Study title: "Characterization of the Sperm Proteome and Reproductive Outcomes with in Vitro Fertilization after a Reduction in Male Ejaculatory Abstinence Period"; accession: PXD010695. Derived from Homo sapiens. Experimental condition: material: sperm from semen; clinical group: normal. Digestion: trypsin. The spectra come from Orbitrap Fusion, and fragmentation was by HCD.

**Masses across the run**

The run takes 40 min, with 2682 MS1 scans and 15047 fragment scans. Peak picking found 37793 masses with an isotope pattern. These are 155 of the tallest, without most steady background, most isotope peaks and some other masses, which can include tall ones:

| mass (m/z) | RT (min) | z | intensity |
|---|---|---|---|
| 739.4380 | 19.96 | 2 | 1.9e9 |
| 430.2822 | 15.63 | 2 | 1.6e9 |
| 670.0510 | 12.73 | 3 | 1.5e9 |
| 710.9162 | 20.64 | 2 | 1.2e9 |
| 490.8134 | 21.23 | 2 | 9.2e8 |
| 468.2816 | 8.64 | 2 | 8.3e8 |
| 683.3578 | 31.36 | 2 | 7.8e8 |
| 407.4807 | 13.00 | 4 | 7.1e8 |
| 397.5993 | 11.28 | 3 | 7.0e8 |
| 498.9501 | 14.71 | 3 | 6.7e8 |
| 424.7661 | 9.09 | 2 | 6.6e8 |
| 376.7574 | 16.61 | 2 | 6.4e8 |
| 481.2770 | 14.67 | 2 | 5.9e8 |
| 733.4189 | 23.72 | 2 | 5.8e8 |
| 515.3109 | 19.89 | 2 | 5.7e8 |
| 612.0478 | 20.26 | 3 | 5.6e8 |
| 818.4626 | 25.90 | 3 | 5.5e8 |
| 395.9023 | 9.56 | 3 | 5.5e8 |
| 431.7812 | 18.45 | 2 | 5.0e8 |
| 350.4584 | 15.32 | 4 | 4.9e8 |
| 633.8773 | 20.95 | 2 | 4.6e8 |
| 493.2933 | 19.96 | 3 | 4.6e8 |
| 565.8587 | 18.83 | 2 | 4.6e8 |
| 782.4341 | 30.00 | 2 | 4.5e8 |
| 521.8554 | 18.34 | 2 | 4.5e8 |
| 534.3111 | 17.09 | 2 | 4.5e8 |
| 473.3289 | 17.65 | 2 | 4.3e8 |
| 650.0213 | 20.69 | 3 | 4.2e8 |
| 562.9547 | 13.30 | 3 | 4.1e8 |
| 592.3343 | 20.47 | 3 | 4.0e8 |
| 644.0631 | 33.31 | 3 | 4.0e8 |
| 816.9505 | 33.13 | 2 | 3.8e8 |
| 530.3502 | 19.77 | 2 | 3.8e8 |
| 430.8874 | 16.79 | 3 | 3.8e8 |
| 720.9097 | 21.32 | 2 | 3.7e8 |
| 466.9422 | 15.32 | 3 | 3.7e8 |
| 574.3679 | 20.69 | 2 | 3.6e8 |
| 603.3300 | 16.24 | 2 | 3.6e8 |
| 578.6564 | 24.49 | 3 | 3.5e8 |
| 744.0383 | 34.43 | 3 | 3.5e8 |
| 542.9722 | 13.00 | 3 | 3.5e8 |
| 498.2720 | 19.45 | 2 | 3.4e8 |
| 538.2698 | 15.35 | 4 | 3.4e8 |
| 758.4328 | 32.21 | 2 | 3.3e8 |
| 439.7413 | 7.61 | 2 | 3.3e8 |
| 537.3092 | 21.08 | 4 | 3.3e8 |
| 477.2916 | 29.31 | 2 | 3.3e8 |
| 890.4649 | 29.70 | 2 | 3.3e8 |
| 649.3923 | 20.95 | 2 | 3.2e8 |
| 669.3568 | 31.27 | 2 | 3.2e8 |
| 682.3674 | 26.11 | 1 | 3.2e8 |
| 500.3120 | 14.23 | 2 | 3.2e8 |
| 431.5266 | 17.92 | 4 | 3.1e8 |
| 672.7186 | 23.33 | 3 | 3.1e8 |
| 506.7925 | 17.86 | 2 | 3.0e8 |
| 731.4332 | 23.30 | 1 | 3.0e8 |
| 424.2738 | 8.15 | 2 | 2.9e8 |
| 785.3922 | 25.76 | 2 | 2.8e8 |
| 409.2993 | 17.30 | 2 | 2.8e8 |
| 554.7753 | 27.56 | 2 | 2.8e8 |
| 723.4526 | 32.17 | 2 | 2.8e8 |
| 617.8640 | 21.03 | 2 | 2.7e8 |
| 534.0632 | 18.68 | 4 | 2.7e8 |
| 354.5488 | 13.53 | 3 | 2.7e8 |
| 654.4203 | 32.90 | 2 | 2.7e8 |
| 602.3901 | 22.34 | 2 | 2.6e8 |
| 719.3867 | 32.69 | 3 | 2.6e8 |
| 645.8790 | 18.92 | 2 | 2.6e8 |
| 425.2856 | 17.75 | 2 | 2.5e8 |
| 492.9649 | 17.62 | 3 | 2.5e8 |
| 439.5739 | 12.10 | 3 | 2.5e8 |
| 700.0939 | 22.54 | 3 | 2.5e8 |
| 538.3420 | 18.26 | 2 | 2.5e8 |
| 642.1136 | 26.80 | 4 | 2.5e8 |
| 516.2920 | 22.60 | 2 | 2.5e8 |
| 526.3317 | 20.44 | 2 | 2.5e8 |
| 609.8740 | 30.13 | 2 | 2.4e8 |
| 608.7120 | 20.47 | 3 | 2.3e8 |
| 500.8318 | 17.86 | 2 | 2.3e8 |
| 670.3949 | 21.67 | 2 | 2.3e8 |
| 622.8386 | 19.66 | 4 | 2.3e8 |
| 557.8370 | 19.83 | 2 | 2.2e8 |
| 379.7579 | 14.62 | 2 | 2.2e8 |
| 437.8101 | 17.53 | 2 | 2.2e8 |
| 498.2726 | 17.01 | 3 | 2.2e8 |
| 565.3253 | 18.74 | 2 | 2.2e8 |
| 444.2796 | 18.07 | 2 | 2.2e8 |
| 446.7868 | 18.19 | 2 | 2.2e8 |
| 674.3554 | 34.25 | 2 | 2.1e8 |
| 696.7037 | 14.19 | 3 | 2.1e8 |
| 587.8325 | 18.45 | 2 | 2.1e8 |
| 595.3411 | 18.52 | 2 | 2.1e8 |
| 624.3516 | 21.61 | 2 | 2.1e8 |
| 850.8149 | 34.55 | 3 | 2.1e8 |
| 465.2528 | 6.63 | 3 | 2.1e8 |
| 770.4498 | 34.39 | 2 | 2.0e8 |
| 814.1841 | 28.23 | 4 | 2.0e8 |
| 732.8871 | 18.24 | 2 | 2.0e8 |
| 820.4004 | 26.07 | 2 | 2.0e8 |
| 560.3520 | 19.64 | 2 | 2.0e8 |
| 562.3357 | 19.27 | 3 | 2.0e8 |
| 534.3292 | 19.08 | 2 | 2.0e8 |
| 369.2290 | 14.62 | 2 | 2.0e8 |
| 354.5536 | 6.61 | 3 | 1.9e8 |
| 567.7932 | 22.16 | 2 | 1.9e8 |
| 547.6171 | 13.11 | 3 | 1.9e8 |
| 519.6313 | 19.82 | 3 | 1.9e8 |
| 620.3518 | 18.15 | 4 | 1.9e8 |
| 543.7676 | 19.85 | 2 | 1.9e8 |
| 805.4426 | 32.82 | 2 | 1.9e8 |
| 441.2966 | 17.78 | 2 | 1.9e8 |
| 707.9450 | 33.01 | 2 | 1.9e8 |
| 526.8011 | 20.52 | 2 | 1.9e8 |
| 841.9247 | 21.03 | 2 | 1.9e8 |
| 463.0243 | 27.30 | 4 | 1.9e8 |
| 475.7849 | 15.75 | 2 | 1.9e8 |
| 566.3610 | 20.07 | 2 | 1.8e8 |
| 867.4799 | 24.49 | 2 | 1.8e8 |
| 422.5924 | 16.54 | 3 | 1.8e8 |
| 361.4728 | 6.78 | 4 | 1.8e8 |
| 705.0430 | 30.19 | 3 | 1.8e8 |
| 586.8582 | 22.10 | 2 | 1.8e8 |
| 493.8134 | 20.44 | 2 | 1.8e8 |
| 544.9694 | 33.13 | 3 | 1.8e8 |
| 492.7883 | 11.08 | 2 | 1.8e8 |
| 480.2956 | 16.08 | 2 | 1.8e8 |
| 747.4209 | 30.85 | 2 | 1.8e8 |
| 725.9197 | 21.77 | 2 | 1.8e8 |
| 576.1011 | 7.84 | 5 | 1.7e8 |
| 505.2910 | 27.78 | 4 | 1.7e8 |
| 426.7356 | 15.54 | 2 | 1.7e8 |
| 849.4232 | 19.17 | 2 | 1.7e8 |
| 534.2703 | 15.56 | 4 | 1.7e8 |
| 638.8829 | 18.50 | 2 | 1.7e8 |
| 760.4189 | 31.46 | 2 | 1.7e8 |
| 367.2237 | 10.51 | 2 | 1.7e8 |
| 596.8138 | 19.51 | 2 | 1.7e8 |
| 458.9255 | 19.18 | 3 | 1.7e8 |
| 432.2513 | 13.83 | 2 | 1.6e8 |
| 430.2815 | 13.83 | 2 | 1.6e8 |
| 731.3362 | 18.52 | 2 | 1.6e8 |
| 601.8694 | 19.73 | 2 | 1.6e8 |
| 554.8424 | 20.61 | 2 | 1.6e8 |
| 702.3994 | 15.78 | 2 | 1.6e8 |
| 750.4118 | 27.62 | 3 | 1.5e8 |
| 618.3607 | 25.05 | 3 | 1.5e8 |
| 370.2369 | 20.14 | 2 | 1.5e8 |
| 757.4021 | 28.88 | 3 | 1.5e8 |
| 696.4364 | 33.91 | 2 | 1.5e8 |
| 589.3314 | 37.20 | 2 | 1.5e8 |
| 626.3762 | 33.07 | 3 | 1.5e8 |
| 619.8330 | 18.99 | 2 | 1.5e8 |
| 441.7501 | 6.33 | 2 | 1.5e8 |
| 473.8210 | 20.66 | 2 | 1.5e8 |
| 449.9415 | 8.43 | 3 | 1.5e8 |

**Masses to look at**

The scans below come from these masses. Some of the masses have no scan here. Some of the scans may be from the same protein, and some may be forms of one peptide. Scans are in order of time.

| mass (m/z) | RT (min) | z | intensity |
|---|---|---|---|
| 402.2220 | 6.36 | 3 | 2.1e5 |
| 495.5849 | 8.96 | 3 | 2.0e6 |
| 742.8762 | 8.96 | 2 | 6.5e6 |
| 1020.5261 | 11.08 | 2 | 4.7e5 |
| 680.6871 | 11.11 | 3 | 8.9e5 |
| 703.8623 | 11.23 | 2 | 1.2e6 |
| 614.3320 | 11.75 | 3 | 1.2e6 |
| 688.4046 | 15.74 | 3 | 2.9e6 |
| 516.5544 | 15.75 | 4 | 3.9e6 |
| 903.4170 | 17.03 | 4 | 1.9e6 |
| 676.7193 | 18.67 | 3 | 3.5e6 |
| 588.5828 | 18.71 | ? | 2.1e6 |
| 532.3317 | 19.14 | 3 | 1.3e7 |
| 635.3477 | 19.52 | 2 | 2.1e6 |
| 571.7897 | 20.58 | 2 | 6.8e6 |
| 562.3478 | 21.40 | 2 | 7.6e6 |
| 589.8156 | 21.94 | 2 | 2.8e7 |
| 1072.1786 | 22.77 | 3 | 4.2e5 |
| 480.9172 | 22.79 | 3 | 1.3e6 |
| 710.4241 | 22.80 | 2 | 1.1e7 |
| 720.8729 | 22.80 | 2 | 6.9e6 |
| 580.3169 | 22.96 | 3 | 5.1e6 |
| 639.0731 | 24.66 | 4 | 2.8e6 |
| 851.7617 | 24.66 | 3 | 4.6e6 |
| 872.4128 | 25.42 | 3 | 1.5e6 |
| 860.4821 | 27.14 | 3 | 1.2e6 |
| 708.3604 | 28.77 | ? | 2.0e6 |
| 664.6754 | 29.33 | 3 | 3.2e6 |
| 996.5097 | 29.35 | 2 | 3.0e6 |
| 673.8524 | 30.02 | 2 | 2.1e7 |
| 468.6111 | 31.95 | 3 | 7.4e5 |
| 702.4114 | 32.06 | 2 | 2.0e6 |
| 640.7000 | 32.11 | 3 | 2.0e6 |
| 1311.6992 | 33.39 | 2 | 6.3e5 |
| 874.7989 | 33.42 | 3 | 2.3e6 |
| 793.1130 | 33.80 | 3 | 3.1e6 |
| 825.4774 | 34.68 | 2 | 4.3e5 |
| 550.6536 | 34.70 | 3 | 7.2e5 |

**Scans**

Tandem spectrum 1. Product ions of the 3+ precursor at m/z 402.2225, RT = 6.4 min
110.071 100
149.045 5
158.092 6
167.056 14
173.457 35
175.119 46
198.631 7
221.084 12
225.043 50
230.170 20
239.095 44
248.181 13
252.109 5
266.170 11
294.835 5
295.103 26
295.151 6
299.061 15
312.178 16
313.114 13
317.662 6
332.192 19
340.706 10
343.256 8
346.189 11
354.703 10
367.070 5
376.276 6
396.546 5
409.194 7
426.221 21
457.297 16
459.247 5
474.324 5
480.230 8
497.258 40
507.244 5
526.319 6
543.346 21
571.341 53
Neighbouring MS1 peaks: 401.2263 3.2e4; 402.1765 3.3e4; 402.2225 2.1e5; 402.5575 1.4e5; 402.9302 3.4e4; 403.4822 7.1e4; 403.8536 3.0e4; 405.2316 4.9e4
Best match: [+229.1629]-LGGNHANHR - 0.99
Ions assigned:
175.119,y(1)
312.178,y(2)
426.221,y(3)
497.258,y(4)
317.662,y(5)²⁺
343.256,b(1)
457.297,b(3)
571.341,b(4)
354.703,b(5)²⁺
158.092,y(1)-NH3
295.151,y(2)-NH3
409.194,y(3)-NH3
480.230,y(4)-NH3
346.189,b(5)-NH3²⁺
543.346,a(4)
396.546,precursor-NH3³⁺
252.109,internal NH
110.071,imm(H)
230.170,tag ion

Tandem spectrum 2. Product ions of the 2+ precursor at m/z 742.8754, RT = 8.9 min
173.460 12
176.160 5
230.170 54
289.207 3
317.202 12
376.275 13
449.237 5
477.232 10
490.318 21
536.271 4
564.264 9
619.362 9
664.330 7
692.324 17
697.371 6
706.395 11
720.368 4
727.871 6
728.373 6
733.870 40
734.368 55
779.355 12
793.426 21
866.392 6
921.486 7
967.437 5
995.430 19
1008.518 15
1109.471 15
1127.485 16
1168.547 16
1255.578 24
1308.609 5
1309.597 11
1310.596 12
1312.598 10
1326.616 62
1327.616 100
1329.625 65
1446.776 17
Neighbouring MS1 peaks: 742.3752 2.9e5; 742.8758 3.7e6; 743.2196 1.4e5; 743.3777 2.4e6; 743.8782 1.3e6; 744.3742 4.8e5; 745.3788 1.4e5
Best match: [+229.1629]-SC[+57.0215]SQSSENK[+229.1629] - 0.99
Ions assigned:
376.275,y(1)
490.318,y(2)
619.362,y(3)
706.395,y(4)
793.426,y(5)
921.486,y(6)
1008.518,y(7)
1168.547,y(8)
317.202,b(1)
477.232,b(2)
564.264,b(3)
692.324,b(4)
779.355,b(5)
866.392,b(6)
995.430,b(7)
1109.471,b(8)
289.207,a(1)
449.237,a(2)
536.271,a(3)
664.330,a(4)
967.437,a(7)
733.870,precursor-H2O²⁺
734.368,precursor-NH3²⁺
230.170,tag ion

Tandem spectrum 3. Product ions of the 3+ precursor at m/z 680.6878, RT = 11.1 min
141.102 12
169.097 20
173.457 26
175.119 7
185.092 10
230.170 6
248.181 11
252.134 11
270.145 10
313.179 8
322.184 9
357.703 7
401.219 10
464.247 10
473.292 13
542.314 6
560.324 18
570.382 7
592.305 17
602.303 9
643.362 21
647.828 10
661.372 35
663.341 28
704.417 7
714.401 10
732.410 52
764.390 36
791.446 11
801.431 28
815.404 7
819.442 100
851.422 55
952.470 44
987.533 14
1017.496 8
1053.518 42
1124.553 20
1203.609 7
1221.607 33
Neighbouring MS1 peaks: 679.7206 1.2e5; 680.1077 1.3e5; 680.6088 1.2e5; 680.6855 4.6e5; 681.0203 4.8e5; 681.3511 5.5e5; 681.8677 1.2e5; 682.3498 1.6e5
Best match: [+229.1629]-ATASTASPATTSTAQSTTR - 0.99
Ions assigned:
175.119,y(1)
464.247,y(4)
592.305,y(5)
663.341,y(6)
764.390,y(7)
851.422,y(8)
952.470,y(9)
1053.518,y(10)
1124.553,y(11)
1221.607,y(12)
473.292,b(3)
560.324,b(4)
661.372,b(5)
732.410,b(6)
819.442,b(7)
987.533,b(9)
602.303,y(12)-H2O²⁺
542.314,b(4)-H2O
643.362,b(5)-H2O
714.401,b(6)-H2O
801.431,b(7)-H2O
704.417,a(6)
791.446,a(7)
141.102,internal PA-CO
169.097,internal PA
185.092,internal SP
252.134,internal PAT-H2O
270.145,internal PAT
230.170,tag ion

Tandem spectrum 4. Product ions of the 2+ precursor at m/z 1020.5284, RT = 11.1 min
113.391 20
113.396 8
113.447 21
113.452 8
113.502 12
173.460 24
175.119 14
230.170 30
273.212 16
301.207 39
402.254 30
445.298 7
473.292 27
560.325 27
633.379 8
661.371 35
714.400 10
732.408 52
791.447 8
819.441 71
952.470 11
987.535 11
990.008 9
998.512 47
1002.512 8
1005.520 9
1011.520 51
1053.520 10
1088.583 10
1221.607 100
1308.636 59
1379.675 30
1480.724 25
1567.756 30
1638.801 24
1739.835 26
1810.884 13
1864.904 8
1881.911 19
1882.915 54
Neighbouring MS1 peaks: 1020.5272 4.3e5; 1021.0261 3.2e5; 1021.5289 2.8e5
Same neutral mass as scan 3, at another charge and at about the same time. Shared peaks include that scan's b(5), b(6), b(7), b(9), y(1), y(9), y(10) and y(12).
Best match: [+229.1629]-ATASTASPATTSTAQSTTR - 0.99
Ions assigned:
175.119,y(1)
952.470,y(9)
1053.520,y(10)
1221.607,y(12)
1308.636,y(13)
1379.675,y(14)
1480.724,y(15)
1567.756,y(16)
1638.801,y(17)
1739.835,y(18)
301.207,b(1)
402.254,b(2)
473.292,b(3)
560.325,b(4)
661.371,b(5)
732.408,b(6)
819.441,b(7)
987.535,b(9)
1088.583,b(10)
714.400,b(6)-H2O
273.212,a(1)
445.298,a(3)
633.379,a(5)
791.447,a(7)
1011.520,precursor-H2O²⁺
230.170,tag ion

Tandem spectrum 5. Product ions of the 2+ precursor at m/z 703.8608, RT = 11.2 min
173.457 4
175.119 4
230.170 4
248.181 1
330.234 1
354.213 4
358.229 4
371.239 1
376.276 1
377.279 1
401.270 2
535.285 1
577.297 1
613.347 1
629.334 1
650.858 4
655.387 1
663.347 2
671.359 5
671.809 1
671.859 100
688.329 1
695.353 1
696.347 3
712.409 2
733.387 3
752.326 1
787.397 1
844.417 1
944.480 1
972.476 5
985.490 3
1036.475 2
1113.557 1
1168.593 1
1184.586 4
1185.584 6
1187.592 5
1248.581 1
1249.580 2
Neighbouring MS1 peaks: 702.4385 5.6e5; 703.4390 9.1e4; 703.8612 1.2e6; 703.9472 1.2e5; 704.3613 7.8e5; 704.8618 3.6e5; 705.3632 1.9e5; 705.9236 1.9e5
Best match: [+229.1629]-QC[+57.0215]SM[+15.9949]VGQPVR - 0.90
Ions assigned:
175.119,y(1)
371.239,y(3)
655.387,y(6)
358.229,b(1)
752.326,b(4)
1036.475,b(7)
354.213,y(3)-NH3
985.490,y(9)-CH4SO
688.329,b(4)-CH4SO
787.397,b(5)-CH4SO
844.417,b(6)-CH4SO
972.476,b(7)-CH4SO
1168.593,b(9)-CH4SO
330.234,a(1)
577.297,a(3)
671.859,precursor-CH4SO²⁺
230.170,tag ion

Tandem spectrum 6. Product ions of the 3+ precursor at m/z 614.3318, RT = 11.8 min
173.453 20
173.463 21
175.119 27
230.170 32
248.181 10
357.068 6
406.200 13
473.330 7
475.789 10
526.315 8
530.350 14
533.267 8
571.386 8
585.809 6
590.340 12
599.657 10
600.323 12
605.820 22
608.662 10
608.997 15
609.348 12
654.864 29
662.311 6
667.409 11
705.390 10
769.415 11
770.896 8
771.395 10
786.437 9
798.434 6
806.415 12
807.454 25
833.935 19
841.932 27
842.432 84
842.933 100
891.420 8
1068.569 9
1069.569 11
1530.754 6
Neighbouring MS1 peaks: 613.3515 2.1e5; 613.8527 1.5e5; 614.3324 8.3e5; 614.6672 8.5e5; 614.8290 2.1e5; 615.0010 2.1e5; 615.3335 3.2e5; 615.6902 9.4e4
Best match: [+229.1629]-AYK[+229.1629]ETQETQER - 0.99
Ions assigned:
175.119,y(1)
533.267,y(4)
662.311,y(5)
891.420,y(7)
770.896,y(10)²⁺
475.789,b(4)²⁺
526.315,b(5)²⁺
590.340,b(6)²⁺
654.864,b(7)²⁺
705.390,b(8)²⁺
769.415,b(9)²⁺
833.935,b(10)²⁺
608.662,precursor-NH3³⁺
230.170,tag ion
608.997,precursor-NH3³⁺+i
771.395,y(10)²⁺+i

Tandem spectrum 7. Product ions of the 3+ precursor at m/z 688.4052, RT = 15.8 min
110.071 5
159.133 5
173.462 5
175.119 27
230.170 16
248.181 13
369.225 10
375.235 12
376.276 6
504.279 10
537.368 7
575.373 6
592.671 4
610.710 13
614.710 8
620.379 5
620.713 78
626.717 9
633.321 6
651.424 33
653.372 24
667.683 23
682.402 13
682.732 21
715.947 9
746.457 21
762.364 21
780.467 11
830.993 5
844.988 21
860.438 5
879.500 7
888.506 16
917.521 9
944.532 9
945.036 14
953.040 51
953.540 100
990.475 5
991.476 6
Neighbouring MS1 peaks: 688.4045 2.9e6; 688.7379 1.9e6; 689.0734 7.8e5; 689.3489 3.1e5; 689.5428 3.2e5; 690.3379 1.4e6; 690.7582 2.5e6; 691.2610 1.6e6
Best match: [+229.1629]-K[+229.1629]K[+229.1629]ELDEEESIR - 0.99
Ions assigned:
175.119,y(1)
375.235,y(3)
504.279,y(4)
633.321,y(5)
762.364,y(6)
990.475,y(8)
537.368,b(3)²⁺
651.424,b(5)²⁺
715.947,b(6)²⁺
780.467,b(7)²⁺
844.988,b(8)²⁺
888.506,b(9)²⁺
879.500,b(9)-H2O²⁺
682.402,precursor-H2O³⁺
682.732,precursor-NH3³⁺
230.170,tag ion
991.476,y(8)+i

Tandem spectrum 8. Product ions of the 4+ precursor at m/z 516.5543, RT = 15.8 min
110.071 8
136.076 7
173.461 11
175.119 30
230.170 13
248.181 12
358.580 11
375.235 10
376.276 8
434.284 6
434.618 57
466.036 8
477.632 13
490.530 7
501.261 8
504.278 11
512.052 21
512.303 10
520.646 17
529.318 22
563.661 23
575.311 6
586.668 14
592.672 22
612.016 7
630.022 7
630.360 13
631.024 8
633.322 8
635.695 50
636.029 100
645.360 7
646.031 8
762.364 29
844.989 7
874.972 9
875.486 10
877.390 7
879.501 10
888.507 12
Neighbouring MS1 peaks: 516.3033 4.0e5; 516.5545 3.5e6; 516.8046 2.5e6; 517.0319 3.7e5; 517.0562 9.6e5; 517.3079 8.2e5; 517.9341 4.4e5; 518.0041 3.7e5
Same neutral mass as scan 7, at another charge and at about the same time. The peaks in common include scan 7's b(8)²⁺, b(9)²⁺, y(1), y(3), y(4), y(5) and y(6).
Best match: [+229.1629]-K[+229.1629]K[+229.1629]ELDEEESIR - 0.99
Ions assigned:
175.119,y(1)
375.235,y(3)
504.278,y(4)
633.322,y(5)
762.364,y(6)
877.390,y(7)
358.580,b(3)³⁺
434.618,b(5)³⁺
477.632,b(6)³⁺
520.646,b(7)³⁺
844.989,b(8)²⁺
563.661,b(8)³⁺
888.507,b(9)²⁺
592.672,b(9)³⁺
630.360,b(10)³⁺
879.501,b(9)-H2O²⁺
512.052,precursor-H2O⁴⁺
512.303,precursor-NH3⁴⁺
230.170,tag ion

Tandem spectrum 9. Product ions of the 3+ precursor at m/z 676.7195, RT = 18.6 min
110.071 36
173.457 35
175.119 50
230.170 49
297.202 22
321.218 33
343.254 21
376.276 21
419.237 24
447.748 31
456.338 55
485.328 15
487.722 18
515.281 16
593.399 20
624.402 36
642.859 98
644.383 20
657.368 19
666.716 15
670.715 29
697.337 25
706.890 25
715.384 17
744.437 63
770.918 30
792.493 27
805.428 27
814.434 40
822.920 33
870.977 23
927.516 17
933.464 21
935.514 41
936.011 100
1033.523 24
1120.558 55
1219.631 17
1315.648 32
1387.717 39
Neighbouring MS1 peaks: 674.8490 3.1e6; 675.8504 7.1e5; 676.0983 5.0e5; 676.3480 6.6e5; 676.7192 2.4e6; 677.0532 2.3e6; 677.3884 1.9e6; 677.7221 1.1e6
Best match: [+229.1629]-AALRPAVSSSDQQSLIR - 0.99
Ions assigned:
175.119,y(1)
744.437,y(6)
1033.523,y(9)
1120.558,y(10)
1219.631,y(11)
1387.717,y(13)
515.281,y(14)³⁺
485.328,b(3)
321.218,b(4)²⁺
642.859,b(11)²⁺
706.890,b(12)²⁺
770.918,b(13)²⁺
814.434,b(14)²⁺
870.977,b(15)²⁺
927.516,b(16)²⁺
624.402,b(4)-NH3
792.493,b(6)-NH3
805.428,b(14)-H2O²⁺
670.715,precursor-H2O³⁺
230.170,tag ion

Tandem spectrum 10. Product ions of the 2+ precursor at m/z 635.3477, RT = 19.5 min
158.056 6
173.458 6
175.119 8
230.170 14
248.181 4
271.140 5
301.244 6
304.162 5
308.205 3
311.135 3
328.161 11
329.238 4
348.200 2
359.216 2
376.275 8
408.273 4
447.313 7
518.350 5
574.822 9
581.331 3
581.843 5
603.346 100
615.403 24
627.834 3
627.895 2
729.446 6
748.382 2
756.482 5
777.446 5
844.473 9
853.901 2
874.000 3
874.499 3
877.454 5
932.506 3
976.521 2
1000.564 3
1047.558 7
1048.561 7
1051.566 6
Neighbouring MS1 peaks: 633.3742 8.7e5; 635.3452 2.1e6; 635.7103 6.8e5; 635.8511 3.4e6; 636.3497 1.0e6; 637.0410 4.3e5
Best match: [+229.1629]-VGGTGM[+15.9949]FTVR - 0.90
Ions assigned:
175.119,y(1)
329.238,b(1)
748.382,b(6)
877.454,b(7)-H2O
932.506,b(8)-CH4SO
301.244,a(1)
603.346,precursor-CH4SO²⁺
230.170,tag ion

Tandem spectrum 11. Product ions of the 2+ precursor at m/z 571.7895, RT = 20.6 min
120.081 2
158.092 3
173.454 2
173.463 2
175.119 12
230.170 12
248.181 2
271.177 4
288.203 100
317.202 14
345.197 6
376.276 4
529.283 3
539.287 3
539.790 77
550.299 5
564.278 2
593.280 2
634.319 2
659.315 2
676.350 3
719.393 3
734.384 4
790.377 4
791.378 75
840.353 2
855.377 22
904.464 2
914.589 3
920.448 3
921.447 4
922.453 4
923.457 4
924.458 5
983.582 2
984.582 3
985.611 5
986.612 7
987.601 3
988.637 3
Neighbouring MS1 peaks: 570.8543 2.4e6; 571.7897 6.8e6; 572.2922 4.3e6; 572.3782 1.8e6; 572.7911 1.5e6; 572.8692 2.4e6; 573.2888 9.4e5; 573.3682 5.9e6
Best match: [+229.1629]-DM[+15.9949]TFDLR - 0.99
Ions assigned:
175.119,y(1)
288.203,y(2)
550.299,y(4)
345.197,b(1)
593.280,b(3)
855.377,b(5)
158.092,y(1)-NH3
271.177,y(2)-NH3
634.319,y(5)-NH3
734.384,y(6)-CH4SO
529.283,b(3)-CH4SO
676.350,b(4)-CH4SO
791.378,b(5)-CH4SO
904.464,b(6)-CH4SO
317.202,a(1)
539.790,precursor-CH4SO²⁺
120.081,imm(F)
230.170,tag ion

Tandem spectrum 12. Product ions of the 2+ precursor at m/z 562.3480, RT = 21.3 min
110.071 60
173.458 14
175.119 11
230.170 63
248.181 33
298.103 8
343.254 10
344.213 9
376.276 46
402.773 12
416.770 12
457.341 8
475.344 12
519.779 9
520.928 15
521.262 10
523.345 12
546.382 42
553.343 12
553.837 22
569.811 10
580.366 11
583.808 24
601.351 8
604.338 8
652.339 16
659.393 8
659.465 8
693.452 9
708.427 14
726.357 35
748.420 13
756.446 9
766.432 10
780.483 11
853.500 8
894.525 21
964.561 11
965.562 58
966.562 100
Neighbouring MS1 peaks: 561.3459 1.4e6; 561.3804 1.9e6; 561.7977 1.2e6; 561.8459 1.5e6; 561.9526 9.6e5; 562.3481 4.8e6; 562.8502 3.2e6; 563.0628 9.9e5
Best match: [+229.1629]-GGSGFLK[+229.1629] - 0.45 or [+229.1629]-LGGSGFK[+229.1629] - 0.35 or [+229.1629]-GGSGLFK[+229.1629] - 0.10
Ions assigned, taking the likeliest candidate:
376.276,y(1)
693.452,y(4)
780.483,y(5)
344.213,b(2)
748.420,b(6)
553.343,precursor-H2O²⁺
553.837,precursor-NH3²⁺
230.170,tag ion

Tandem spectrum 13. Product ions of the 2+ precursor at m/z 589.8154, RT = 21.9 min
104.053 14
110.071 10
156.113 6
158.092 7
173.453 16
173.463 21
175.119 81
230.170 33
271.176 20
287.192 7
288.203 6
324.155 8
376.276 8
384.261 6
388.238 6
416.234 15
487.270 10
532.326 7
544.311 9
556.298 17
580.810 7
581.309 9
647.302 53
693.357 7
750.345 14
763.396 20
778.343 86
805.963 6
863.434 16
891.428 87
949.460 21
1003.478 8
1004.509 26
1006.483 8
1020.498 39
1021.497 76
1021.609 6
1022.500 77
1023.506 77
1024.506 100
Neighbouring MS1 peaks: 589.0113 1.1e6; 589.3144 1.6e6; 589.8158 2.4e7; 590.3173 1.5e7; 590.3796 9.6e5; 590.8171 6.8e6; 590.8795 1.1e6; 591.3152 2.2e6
Best match: [+229.1629]-GEAC[+57.0215]MLLR - 0.99
Ions assigned:
175.119,y(1)
288.203,y(2)
532.326,y(4)
763.396,y(6)
287.192,b(1)
416.234,b(2)
487.270,b(3)
647.302,b(4)
778.343,b(5)
891.428,b(6)
1004.509,b(7)
158.092,y(1)-NH3
271.176,y(2)-NH3
384.261,y(3)-NH3
388.238,a(2)
750.345,a(5)
863.434,a(6)
580.810,precursor-H2O²⁺
104.053,imm(M)
230.170,tag ion
581.309,precursor-H2O²⁺+i

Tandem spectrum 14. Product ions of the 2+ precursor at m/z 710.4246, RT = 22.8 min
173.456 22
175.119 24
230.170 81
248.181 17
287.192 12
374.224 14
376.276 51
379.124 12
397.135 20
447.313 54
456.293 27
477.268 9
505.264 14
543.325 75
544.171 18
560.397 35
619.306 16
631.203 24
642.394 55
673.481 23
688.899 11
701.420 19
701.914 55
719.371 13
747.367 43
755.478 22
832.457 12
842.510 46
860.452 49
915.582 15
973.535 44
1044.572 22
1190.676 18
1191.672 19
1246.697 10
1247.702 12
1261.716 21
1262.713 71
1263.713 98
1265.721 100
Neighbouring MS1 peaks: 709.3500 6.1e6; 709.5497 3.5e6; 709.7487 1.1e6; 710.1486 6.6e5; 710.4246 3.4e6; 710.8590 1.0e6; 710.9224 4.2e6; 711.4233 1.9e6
Best match: [+229.1629]-GSMNQLIAK[+229.1629] - 0.99
Ions assigned:
376.276,y(1)
447.313,y(2)
560.397,y(3)
673.481,y(4)
915.582,y(6)
287.192,b(1)
374.224,b(2)
505.264,b(3)
619.306,b(4)
747.367,b(5)
860.452,b(6)
973.535,b(7)
1044.572,b(8)
477.268,a(3)
719.371,a(5)
832.457,a(6)
701.420,precursor-H2O²⁺
701.914,precursor-NH3²⁺
230.170,tag ion

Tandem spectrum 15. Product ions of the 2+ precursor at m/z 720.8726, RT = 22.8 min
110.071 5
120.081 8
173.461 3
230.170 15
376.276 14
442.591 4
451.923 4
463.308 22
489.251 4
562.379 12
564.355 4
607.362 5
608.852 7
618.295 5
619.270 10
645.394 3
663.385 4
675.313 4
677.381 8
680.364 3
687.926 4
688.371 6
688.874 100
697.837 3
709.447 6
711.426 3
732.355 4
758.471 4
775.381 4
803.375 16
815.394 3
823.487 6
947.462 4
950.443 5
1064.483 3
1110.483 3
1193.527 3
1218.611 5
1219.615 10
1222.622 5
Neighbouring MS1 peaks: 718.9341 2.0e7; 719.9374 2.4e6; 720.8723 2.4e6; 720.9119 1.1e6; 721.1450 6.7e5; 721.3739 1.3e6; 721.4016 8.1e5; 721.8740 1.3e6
Best match: [+229.1629]-NC[+57.0215]DLM[+15.9949]WK[+229.1629] - 0.90
Ions assigned:
376.276,y(1)
619.270,b(3)
732.355,b(4)
645.394,y(3)-CH4SO
758.471,y(4)-CH4SO
815.394,b(5)-CH4SO
688.874,precursor-CH4SO²⁺
230.170,tag ion

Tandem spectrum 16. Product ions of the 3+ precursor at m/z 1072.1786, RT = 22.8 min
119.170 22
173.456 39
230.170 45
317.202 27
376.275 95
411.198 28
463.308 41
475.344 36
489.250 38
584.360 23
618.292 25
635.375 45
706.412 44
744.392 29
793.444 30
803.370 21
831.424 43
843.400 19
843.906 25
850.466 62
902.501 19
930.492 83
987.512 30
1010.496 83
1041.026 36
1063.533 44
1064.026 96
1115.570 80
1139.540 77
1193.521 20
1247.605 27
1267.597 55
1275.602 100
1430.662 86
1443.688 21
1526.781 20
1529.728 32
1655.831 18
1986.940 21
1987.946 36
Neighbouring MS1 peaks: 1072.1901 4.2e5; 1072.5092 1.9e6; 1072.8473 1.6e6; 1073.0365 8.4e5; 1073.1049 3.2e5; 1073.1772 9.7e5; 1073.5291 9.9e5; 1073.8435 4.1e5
Best match: [+229.1629]-SPGLC[+57.0215]SVGQC[+57.0215]PANQVYQEC[+57.0215]GSAC[+57.0215]VK[+229.1629] - 0.99
Ions assigned:
376.275,y(1)
475.344,y(2)
635.375,y(3)
706.412,y(4)
793.444,y(5)
850.466,y(6)
1010.496,y(7)
1139.540,y(8)
1267.597,y(9)
1430.662,y(10)
1529.728,y(11)
317.202,b(1)
584.360,b(4)
744.392,b(5)
831.424,b(6)
930.492,b(7)
987.512,b(8)
1115.570,b(9)
1275.602,b(10)
1443.688,b(12)
902.501,a(7)
1247.605,a(10)
411.198,internal PANQ
230.170,tag ion

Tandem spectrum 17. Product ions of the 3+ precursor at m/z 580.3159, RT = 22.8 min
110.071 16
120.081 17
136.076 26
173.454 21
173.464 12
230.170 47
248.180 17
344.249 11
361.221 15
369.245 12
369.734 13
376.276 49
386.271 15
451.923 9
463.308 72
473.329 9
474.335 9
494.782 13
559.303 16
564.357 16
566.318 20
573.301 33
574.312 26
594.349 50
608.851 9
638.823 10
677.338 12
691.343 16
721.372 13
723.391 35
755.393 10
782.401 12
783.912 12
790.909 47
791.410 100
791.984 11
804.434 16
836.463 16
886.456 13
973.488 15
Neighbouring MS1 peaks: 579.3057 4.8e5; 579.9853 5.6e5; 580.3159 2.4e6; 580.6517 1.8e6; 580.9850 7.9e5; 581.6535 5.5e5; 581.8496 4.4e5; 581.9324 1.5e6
Best match: [+229.1629]-RPPWSYEMSK[+229.1629] - 0.99
Ions assigned:
376.276,y(1)
463.308,y(2)
594.349,y(3)
723.391,y(4)
886.456,y(5)
973.488,y(6)
677.338,y(9)²⁺
386.271,b(1)
573.301,b(7)²⁺
638.823,b(8)²⁺
836.463,b(5)-NH3
574.312,precursor-H2O³⁺
136.076,imm(Y)
230.170,tag ion

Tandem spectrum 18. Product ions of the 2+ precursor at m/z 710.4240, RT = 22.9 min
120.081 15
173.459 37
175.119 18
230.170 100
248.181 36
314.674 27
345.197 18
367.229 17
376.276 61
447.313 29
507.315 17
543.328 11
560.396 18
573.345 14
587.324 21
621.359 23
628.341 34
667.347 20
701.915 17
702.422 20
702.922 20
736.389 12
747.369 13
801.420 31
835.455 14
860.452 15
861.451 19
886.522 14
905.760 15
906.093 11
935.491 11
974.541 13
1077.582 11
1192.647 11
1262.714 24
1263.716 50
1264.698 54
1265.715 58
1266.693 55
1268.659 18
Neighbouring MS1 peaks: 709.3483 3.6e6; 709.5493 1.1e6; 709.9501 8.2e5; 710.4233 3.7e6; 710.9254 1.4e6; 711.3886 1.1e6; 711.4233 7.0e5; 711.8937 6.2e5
Same precursor as scan 14 and at about the same time. The peaks in common include scan 14's b(5), b(6), y(1), y(2) and y(3).
Best match: [+229.1629]-GSMNQLIAK[+229.1629] - 0.90
Ions assigned:
376.276,y(1)
447.313,y(2)
560.396,y(3)
747.369,b(5)
860.452,b(6)
701.915,precursor-NH3²⁺
230.170,tag ion
702.422,precursor-NH3²⁺+i
702.922,precursor-NH3²⁺+2i

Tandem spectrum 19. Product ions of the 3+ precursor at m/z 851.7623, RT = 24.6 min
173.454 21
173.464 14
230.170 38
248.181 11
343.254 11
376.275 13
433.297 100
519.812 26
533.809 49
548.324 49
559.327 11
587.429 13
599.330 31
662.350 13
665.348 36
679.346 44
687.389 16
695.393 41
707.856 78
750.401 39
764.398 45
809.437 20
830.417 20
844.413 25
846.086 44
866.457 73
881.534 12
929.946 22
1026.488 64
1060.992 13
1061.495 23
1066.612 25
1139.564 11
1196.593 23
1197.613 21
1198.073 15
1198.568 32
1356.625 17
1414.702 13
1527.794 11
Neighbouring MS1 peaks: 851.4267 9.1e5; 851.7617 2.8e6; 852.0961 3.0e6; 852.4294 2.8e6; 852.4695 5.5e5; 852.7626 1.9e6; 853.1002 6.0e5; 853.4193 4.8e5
Best match: [+229.1629]-K[+229.1629]YMGQMC[+57.0215]GLC[+57.0215]GNFDGK[+229.1629] - 0.99
Ions assigned:
376.275,y(1)
433.297,y(2)
548.324,y(3)
695.393,y(4)
809.437,y(5)
866.457,y(6)
1026.488,y(7)
1139.564,y(8)
1196.593,y(9)
1356.625,y(10)
587.429,b(1)
881.534,b(3)
1066.612,b(5)
533.809,b(5)²⁺
599.330,b(6)²⁺
679.346,b(7)²⁺
1414.702,b(8)
707.856,b(8)²⁺
1527.794,b(9)
764.398,b(9)²⁺
844.413,b(10)²⁺
929.946,b(12)²⁺
1060.992,b(14)²⁺
846.086,precursor-NH3³⁺
230.170,tag ion
1061.495,b(14)²⁺+i

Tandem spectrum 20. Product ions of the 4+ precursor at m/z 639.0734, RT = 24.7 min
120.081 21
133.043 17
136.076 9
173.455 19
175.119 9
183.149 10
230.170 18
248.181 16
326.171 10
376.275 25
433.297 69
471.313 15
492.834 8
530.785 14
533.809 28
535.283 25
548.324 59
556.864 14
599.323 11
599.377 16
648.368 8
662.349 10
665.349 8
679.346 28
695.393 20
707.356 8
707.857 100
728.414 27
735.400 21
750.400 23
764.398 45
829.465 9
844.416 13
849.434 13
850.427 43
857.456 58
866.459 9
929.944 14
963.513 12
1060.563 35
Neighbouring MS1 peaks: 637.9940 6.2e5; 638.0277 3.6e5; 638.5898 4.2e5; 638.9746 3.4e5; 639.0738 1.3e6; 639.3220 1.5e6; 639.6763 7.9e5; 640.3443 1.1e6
Same neutral mass as scan 19, at another charge and at about the same time. Shared peaks include scan 19's b(9)²⁺, b(10)²⁺, b(12)²⁺, y(1), y(2), y(3), y(4) and y(6).
Best match: [+229.1629]-K[+229.1629]YMGQMC[+57.0215]GLC[+57.0215]GNFDGK[+229.1629] - 0.99
Ions assigned:
376.275,y(1)
433.297,y(2)
548.324,y(3)
695.393,y(4)
866.459,y(6)
533.809,b(5)²⁺
599.323,b(6)²⁺
679.346,b(7)²⁺
707.857,b(8)²⁺
764.398,b(9)²⁺
844.416,b(10)²⁺
929.944,b(12)²⁺
849.434,y(6)-NH3
120.081,imm(F)
133.043,imm(C(cam))
136.076,imm(Y)
230.170,tag ion
Likely also present: [+229.1629]-QIQEEPLDSLSSSVR (3+, m/z 639.68): y(1) 175.119, b(2) 471.313, y(5) 535.283, y(6) 648.368, b(4) 728.414, y(7) 735.400, y(8) 850.427, b(5) 857.456, y(9) 963.513, y(10) 1060.563

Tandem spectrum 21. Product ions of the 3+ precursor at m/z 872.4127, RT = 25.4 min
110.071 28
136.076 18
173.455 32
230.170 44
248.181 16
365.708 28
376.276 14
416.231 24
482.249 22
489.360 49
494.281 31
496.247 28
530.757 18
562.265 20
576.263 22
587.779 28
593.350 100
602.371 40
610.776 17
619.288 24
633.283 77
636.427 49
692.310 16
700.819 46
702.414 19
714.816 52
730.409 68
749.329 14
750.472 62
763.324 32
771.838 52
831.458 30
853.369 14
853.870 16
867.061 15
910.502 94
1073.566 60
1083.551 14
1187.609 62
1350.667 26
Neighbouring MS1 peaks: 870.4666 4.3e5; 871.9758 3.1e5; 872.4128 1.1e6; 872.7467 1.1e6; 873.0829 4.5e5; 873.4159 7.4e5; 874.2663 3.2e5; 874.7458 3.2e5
Best match: [+229.1629]-TYVHTC[+57.0215]C[+57.0215]NYNYC[+57.0215]NFK[+229.1629]L - 0.99
Ions assigned:
489.360,y(2)
636.427,y(3)
750.472,y(4)
910.502,y(5)
1073.566,y(6)
1187.609,y(7)
1350.667,y(8)
494.281,b(2)
593.350,b(3)
730.409,b(4)
365.708,b(4)²⁺
831.458,b(5)
416.231,b(5)²⁺
496.247,b(6)²⁺
576.263,b(7)²⁺
633.283,b(8)²⁺
714.816,b(9)²⁺
771.838,b(10)²⁺
853.369,b(11)²⁺
763.324,b(10)-NH3²⁺
702.414,a(4)
110.071,imm(H)
136.076,imm(Y)
230.170,tag ion
853.870,b(11)²⁺+i

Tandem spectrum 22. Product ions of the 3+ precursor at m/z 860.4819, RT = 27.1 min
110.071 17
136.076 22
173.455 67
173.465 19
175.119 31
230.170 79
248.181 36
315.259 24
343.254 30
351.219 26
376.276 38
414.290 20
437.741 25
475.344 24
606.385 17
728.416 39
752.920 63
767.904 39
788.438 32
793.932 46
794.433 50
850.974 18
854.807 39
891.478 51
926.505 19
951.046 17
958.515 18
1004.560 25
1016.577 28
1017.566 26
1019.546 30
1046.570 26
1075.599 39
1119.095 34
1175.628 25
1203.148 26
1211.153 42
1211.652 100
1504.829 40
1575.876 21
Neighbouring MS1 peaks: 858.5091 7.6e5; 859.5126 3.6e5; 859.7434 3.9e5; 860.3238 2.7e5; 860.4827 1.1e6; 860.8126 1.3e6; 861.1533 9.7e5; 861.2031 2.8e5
Best match: [+229.1629]-LAQGEYIAPEK[+229.1629]IENIYNR - 0.99
Ions assigned:
175.119,y(1)
1504.829,y(10)
752.920,y(10)²⁺
1575.876,y(11)
788.438,y(11)²⁺
926.505,y(13)²⁺
1019.546,y(15)²⁺
1119.095,y(17)²⁺
343.254,b(1)
414.290,b(2)
728.416,b(5)
891.478,b(6)
1004.560,b(7)
1075.599,b(8)
951.046,b(13)²⁺
1203.148,b(17)²⁺
315.259,a(1)
854.807,precursor-NH3³⁺
136.076,imm(Y)
230.170,tag ion

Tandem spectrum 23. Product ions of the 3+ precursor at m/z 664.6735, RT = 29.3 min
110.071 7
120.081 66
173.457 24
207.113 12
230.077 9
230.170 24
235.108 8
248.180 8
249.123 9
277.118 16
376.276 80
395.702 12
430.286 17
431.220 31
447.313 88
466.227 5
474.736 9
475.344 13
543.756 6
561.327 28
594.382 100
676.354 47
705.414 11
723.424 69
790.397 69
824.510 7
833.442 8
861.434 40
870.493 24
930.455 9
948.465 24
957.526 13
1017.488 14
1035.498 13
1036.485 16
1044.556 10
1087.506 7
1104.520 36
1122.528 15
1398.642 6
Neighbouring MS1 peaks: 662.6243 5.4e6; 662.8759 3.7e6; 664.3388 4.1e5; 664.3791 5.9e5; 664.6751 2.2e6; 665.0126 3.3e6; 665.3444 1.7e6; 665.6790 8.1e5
Best match: [+229.1629]-SLMDNASSSFEFAK[+229.1629] - 0.90
Ions assigned:
376.276,y(1)
447.313,y(2)
594.382,y(3)
723.424,y(4)
870.493,y(5)
957.526,y(6)
1044.556,y(7)
430.286,b(2)
561.327,b(3)
676.354,b(4)
790.397,b(5)
861.434,b(6)
948.465,b(7)
1035.498,b(8)
1122.528,b(9)
1398.642,b(11)
705.414,y(4)-H2O
930.455,b(7)-H2O
1017.488,b(8)-H2O
1104.520,b(9)-H2O
833.442,a(6)
207.113,internal SF-CO
230.077,internal DN
235.108,internal SF
249.123,internal FE-CO
277.118,internal FE
120.081,imm(F)
230.170,tag ion

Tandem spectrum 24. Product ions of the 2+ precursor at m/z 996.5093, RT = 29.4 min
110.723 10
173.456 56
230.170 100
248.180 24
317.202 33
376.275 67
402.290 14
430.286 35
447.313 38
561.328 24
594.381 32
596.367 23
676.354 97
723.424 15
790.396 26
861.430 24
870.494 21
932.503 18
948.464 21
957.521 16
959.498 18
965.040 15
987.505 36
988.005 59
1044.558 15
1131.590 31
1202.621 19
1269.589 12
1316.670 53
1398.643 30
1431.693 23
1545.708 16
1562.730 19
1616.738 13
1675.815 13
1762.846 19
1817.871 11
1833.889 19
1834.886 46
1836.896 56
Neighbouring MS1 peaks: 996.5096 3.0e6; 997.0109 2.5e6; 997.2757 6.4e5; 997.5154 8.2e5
Same neutral mass as scan 23, at another charge and at about the same time. The peaks in common include scan 23's b(11), y(1), y(2), y(3), y(4), y(5), y(6) and y(7).
Best match: [+229.1629]-SLMDNASSSFEFAK[+229.1629] - 0.99
Ions assigned:
376.275,y(1)
447.313,y(2)
594.381,y(3)
723.424,y(4)
870.494,y(5)
957.521,y(6)
1044.558,y(7)
1131.590,y(8)
1202.621,y(9)
1316.670,y(10)
1431.693,y(11)
1562.730,y(12)
1675.815,y(13)
317.202,b(1)
430.286,b(2)
561.328,b(3)
676.354,b(4)
790.396,b(5)
861.430,b(6)
948.464,b(7)
1269.589,b(10)
1398.643,b(11)
1545.708,b(12)
1616.738,b(13)
402.290,a(2)
987.505,precursor-H2O²⁺
988.005,precursor-NH3²⁺
230.170,tag ion

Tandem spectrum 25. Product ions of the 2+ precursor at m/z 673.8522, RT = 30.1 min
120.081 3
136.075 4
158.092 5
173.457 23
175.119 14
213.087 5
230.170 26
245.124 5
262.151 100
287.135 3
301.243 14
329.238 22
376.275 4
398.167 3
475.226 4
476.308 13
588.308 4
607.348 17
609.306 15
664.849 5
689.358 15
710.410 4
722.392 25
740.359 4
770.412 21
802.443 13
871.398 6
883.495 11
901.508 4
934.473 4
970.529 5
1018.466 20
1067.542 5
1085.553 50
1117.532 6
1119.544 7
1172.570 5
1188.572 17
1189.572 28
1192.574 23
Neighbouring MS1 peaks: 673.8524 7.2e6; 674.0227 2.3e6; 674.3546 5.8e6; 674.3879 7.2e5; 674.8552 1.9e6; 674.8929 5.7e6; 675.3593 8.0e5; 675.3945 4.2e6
Best match: [+229.1629]-VFMYLSDSR - 0.99
Ions assigned:
175.119,y(1)
262.151,y(2)
740.359,y(6)
871.398,y(7)
1018.466,y(8)
329.238,b(1)
476.308,b(2)
607.348,b(3)
770.412,b(4)
883.495,b(5)
970.529,b(6)
1085.553,b(7)
158.092,y(1)-NH3
245.124,y(2)-NH3
1067.542,b(7)-H2O
301.243,a(1)
664.849,precursor-H2O²⁺
120.081,imm(F)
136.075,imm(Y)
230.170,tag ion

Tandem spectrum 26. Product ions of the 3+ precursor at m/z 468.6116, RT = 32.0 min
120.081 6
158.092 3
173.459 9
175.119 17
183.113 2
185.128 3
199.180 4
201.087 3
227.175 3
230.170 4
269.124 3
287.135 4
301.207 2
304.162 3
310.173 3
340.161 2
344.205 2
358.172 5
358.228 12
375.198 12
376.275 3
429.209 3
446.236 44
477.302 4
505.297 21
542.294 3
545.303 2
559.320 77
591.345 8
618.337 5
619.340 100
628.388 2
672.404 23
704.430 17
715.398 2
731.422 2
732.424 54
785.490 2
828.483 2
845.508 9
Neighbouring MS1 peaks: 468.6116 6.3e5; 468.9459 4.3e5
Best match: [+229.1629]-AGFNLLLAAER - 0.99
Ions assigned:
175.119,y(1)
304.162,y(2)
375.198,y(3)
446.236,y(4)
559.320,y(5)
672.404,y(6)
785.490,y(7)
301.207,b(1)
358.228,b(2)
505.297,b(3)
619.340,b(4)
732.424,b(5)
845.508,b(6)
158.092,y(1)-NH3
287.135,y(2)-NH3
358.172,y(3)-NH3
429.209,y(4)-NH3
542.294,y(5)-NH3
715.398,b(5)-NH3
828.483,b(6)-NH3
477.302,a(3)
591.345,a(4)
704.430,a(5)
185.128,internal LA
199.180,internal LL-CO
201.087,internal AE
227.175,internal LL
120.081,imm(F)
230.170,tag ion

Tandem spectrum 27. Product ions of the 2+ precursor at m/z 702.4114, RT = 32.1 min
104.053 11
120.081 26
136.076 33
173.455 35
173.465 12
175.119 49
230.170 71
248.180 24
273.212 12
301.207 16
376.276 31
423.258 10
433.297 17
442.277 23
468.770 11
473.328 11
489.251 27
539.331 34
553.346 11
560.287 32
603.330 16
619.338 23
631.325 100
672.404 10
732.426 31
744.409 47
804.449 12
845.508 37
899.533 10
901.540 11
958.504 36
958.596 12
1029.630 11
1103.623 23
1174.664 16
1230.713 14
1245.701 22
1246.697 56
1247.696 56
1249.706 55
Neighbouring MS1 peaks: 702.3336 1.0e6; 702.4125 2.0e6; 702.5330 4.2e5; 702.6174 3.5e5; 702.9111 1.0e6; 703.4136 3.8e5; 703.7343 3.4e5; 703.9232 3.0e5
Same neutral mass as scan 26, at another charge and at about the same time. Recurring here: scan 26's b(1), b(4), b(5), b(6), y(1) and y(6).
Best match: [+229.1629]-AGFNLLLAAER - 0.99
Ions assigned:
175.119,y(1)
672.404,y(6)
899.533,y(8)
1103.623,y(10)
301.207,b(1)
619.338,b(4)
732.426,b(5)
845.508,b(6)
958.596,b(7)
1029.630,b(8)
273.212,a(1)
120.081,imm(F)
230.170,tag ion

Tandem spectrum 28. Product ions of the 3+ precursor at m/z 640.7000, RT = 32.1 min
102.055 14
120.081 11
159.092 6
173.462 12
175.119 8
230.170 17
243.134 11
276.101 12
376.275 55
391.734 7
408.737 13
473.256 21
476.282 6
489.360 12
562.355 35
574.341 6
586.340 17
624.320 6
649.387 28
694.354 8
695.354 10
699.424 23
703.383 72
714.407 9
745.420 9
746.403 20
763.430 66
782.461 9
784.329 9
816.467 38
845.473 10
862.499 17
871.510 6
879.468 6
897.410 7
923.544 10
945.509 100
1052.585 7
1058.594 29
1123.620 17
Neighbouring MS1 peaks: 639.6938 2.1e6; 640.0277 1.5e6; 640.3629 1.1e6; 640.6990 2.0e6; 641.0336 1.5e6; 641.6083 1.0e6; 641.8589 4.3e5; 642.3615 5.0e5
Best match: [+229.1629]-VASSELELVNSWK[+229.1629] - 0.99
Ions assigned:
376.275,y(1)
562.355,y(2)
649.387,y(3)
763.430,y(4)
862.499,y(5)
574.341,b(4)
703.383,b(5)
816.467,b(6)
945.509,b(7)
1058.594,b(8)
745.420,y(4)-H2O
746.403,y(4)-NH3
845.473,y(5)-NH3
243.134,internal EL
102.055,imm(E)
159.092,imm(W)
230.170,tag ion

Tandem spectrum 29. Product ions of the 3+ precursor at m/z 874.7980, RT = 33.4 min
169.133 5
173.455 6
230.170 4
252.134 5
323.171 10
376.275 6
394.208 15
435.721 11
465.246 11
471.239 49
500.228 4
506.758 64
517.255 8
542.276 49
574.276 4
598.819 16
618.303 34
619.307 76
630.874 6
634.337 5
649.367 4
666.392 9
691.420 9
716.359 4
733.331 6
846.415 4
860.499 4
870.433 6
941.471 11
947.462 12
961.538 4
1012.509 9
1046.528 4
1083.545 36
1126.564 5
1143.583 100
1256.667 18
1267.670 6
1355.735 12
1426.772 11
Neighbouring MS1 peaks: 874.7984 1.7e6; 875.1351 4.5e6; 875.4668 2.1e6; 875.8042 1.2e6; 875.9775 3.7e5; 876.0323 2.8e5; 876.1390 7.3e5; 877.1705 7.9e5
Best match: [+229.1629]-NSGMPPGAAAIAVLPVTLDTPMNR - 0.90
Ions assigned:
517.255,y(4)
618.303,y(5)
733.331,y(6)
846.415,y(7)
947.462,y(8)
1046.528,y(9)
1143.583,y(10)
1256.667,y(11)
1355.735,y(12)
1426.772,y(13)
619.307,b(4)
716.359,b(5)
870.433,b(7)
941.471,b(8)
1012.509,b(9)
1083.545,b(10)
1267.670,b(12)
500.228,y(4)-NH3
1126.564,y(10)-NH3
471.239,b(3)-NH3
252.134,internal PPG
323.171,internal PPGA
394.208,internal PPGAA
465.246,internal PPGAAA
230.170,tag ion

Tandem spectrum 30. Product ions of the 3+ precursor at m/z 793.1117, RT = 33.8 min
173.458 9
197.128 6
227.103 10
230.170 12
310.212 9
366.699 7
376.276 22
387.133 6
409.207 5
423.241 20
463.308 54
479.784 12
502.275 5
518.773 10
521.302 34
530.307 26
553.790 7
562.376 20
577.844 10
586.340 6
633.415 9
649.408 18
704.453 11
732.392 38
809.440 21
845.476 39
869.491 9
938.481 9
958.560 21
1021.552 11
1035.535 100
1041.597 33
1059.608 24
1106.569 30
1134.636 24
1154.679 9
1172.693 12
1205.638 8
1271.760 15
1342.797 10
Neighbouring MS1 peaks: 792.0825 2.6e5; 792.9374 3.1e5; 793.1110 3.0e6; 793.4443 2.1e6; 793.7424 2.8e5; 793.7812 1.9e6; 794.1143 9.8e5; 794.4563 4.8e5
Best match: [+229.1629]-IC[+57.0215]TQLLTLVAPEC[+57.0215]SVSK[+229.1629] - 0.99
Ions assigned:
376.276,y(1)
463.308,y(2)
562.376,y(3)
649.408,y(4)
809.440,y(5)
938.481,y(6)
1035.535,y(7)
1106.569,y(8)
553.790,y(8)²⁺
1205.638,y(9)
732.392,b(4)
845.476,b(5)
958.560,b(6)
1059.608,b(7)
1172.693,b(8)
1271.760,b(9)
1342.797,b(10)
1041.597,b(7)-H2O
1154.679,b(8)-H2O
227.103,internal PE
387.133,internal PEC[+57.0215]
230.170,tag ion

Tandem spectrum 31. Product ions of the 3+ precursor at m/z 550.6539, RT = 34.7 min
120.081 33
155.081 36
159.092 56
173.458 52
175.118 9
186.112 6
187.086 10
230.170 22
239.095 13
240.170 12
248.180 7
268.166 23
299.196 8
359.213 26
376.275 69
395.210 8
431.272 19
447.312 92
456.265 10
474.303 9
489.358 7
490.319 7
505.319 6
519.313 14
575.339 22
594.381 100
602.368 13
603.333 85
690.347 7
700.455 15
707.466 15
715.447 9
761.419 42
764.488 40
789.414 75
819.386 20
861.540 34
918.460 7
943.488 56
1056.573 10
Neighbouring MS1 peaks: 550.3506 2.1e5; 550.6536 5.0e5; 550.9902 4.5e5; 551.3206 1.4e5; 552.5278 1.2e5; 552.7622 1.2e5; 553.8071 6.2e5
Best match: [+229.1629]-EPFWPGLFAK[+229.1629] - 0.99
Ions assigned:
376.275,y(1)
447.312,y(2)
594.381,y(3)
707.466,y(4)
764.488,y(5)
861.540,y(6)
431.272,y(6)²⁺
359.213,b(1)
456.265,b(2)
603.333,b(3)
789.414,b(4)
943.488,b(6)
1056.573,b(7)
575.339,a(3)
761.419,a(4)
155.081,internal PG
268.166,internal PGL
120.081,imm(F)
159.092,imm(W)
230.170,tag ion

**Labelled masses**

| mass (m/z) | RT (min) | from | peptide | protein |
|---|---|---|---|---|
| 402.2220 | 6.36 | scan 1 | [+229.1629]-LGGNHANHR | TRIM36 |
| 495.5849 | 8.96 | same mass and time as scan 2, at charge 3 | [+229.1629]-SC[+57.0215]SQSSENK[+229.1629] | MUC6 |
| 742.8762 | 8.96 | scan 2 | [+229.1629]-SC[+57.0215]SQSSENK[+229.1629] | MUC6 |
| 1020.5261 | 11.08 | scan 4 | [+229.1629]-ATASTASPATTSTAQSTTR | MUC6 |
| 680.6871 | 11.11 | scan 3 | [+229.1629]-ATASTASPATTSTAQSTTR | MUC6 |
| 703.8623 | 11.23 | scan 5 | [+229.1629]-QC[+57.0215]SM[+15.9949]VGQPVR | MUC6 |
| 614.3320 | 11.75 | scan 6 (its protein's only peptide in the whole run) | [+229.1629]-AYK[+229.1629]ETQETQER | MTIF3 (rests on one peptide) |
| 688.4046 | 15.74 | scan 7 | [+229.1629]-K[+229.1629]K[+229.1629]ELDEEESIR | KIFBP |
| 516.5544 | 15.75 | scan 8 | [+229.1629]-K[+229.1629]K[+229.1629]ELDEEESIR | KIFBP |
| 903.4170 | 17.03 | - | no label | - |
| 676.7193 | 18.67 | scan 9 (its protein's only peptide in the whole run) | [+229.1629]-AALRPAVSSSDQQSLIR | KIAA0319L (rests on one peptide) |
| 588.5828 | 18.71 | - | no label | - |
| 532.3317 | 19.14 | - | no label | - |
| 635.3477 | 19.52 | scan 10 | [+229.1629]-VGGTGM[+15.9949]FTVR | UMOD |
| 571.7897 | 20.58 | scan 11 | [+229.1629]-DM[+15.9949]TFDLR | PATE3 |
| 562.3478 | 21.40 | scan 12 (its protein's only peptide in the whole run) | [+229.1629]-GGSGFLK[+229.1629] (only a guess) | HEATR5B, if the peptide is right (rests on one peptide) |
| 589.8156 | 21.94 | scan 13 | [+229.1629]-GEAC[+57.0215]MLLR | PATE3 |
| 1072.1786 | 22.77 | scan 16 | [+229.1629]-SPGLC[+57.0215]SVGQC[+57.0215]PANQVYQEC[+57.0215]GSAC[+57.0215]VK[+229.1629] | MUC6 |
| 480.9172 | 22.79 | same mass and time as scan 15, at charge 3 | [+229.1629]-NC[+57.0215]DLM[+15.9949]WK[+229.1629] | QDPR |
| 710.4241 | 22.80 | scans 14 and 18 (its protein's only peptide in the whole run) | [+229.1629]-GSMNQLIAK[+229.1629] | SUN5 (rests on one peptide) |
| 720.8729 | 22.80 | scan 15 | [+229.1629]-NC[+57.0215]DLM[+15.9949]WK[+229.1629] | QDPR |
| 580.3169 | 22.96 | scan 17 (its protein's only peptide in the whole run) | [+229.1629]-RPPWSYEMSK[+229.1629] | GNL1 (rests on one peptide) |
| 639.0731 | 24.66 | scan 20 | [+229.1629]-K[+229.1629]YMGQMC[+57.0215]GLC[+57.0215]GNFDGK[+229.1629] | MUC6 |
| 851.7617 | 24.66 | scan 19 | [+229.1629]-K[+229.1629]YMGQMC[+57.0215]GLC[+57.0215]GNFDGK[+229.1629] | MUC6 |
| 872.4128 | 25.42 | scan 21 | [+229.1629]-TYVHTC[+57.0215]C[+57.0215]NYNYC[+57.0215]NFK[+229.1629]L | PATE3 |
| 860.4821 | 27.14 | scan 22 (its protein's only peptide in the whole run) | [+229.1629]-LAQGEYIAPEK[+229.1629]IENIYNR | ACSL5 (rests on one peptide) |
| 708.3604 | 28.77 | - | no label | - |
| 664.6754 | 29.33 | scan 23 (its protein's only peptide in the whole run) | [+229.1629]-SLMDNASSSFEFAK[+229.1629] | IFT56 (rests on one peptide) |
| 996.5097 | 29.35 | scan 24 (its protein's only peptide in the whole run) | [+229.1629]-SLMDNASSSFEFAK[+229.1629] | IFT56 (rests on one peptide) |
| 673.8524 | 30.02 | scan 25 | [+229.1629]-VFMYLSDSR | UMOD |
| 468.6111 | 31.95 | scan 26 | [+229.1629]-AGFNLLLAAER | TRIM36 |
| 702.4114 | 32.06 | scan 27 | [+229.1629]-AGFNLLLAAER | TRIM36 |
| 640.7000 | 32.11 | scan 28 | [+229.1629]-VASSELELVNSWK[+229.1629] | MUC6 |
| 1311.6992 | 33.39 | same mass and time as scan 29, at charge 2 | [+229.1629]-NSGMPPGAAAIAVLPVTLDTPMNR | QDPR |
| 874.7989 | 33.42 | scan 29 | [+229.1629]-NSGMPPGAAAIAVLPVTLDTPMNR | QDPR |
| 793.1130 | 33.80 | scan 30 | [+229.1629]-IC[+57.0215]TQLLTLVAPEC[+57.0215]SVSK[+229.1629] | MUC6 |
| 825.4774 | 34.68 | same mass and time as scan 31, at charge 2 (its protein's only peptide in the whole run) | [+229.1629]-EPFWPGLFAK[+229.1629] | RPLP1 (rests on one peptide) |
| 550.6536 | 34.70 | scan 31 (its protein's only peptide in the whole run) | [+229.1629]-EPFWPGLFAK[+229.1629] | RPLP1 (rests on one peptide) |

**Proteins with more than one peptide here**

- Scans 1, 26 and 27: 2 peptides of E3 ubiquitin-protein ligase TRIM36 (TRIM36, Q9NQ86). These scans cover residues 237-245 and 541-551 of its 728 residues.
- Scans 2, 3, 4, 5, 16, 19, 20, 28 and 30: 7 peptides of Mucin-6 (MUC6, Q6W4X9). These scans cover residues 167-182, 231-247, 280-289, 293-317, 772-780, 1020-1032 and 1308-1326 of its 2439 residues.
- Scans 10 and 25: 2 peptides of Uromodulin (UMOD, P07911). These scans cover residues 357-365 and 450-459 of its 640 residues.
- Scans 11, 13 and 21: 3 peptides of Prostate and testis expressed protein 3 (PATE3, B3GLJ2). These scans cover residues 47-54, 74-80 and 83-98 of its 98 residues.
- Scans 15 and 29: 2 peptides of Dihydropteridine reductase (QDPR, P09417). These scans cover residues 103-109 and 168-191 of its 244 residues.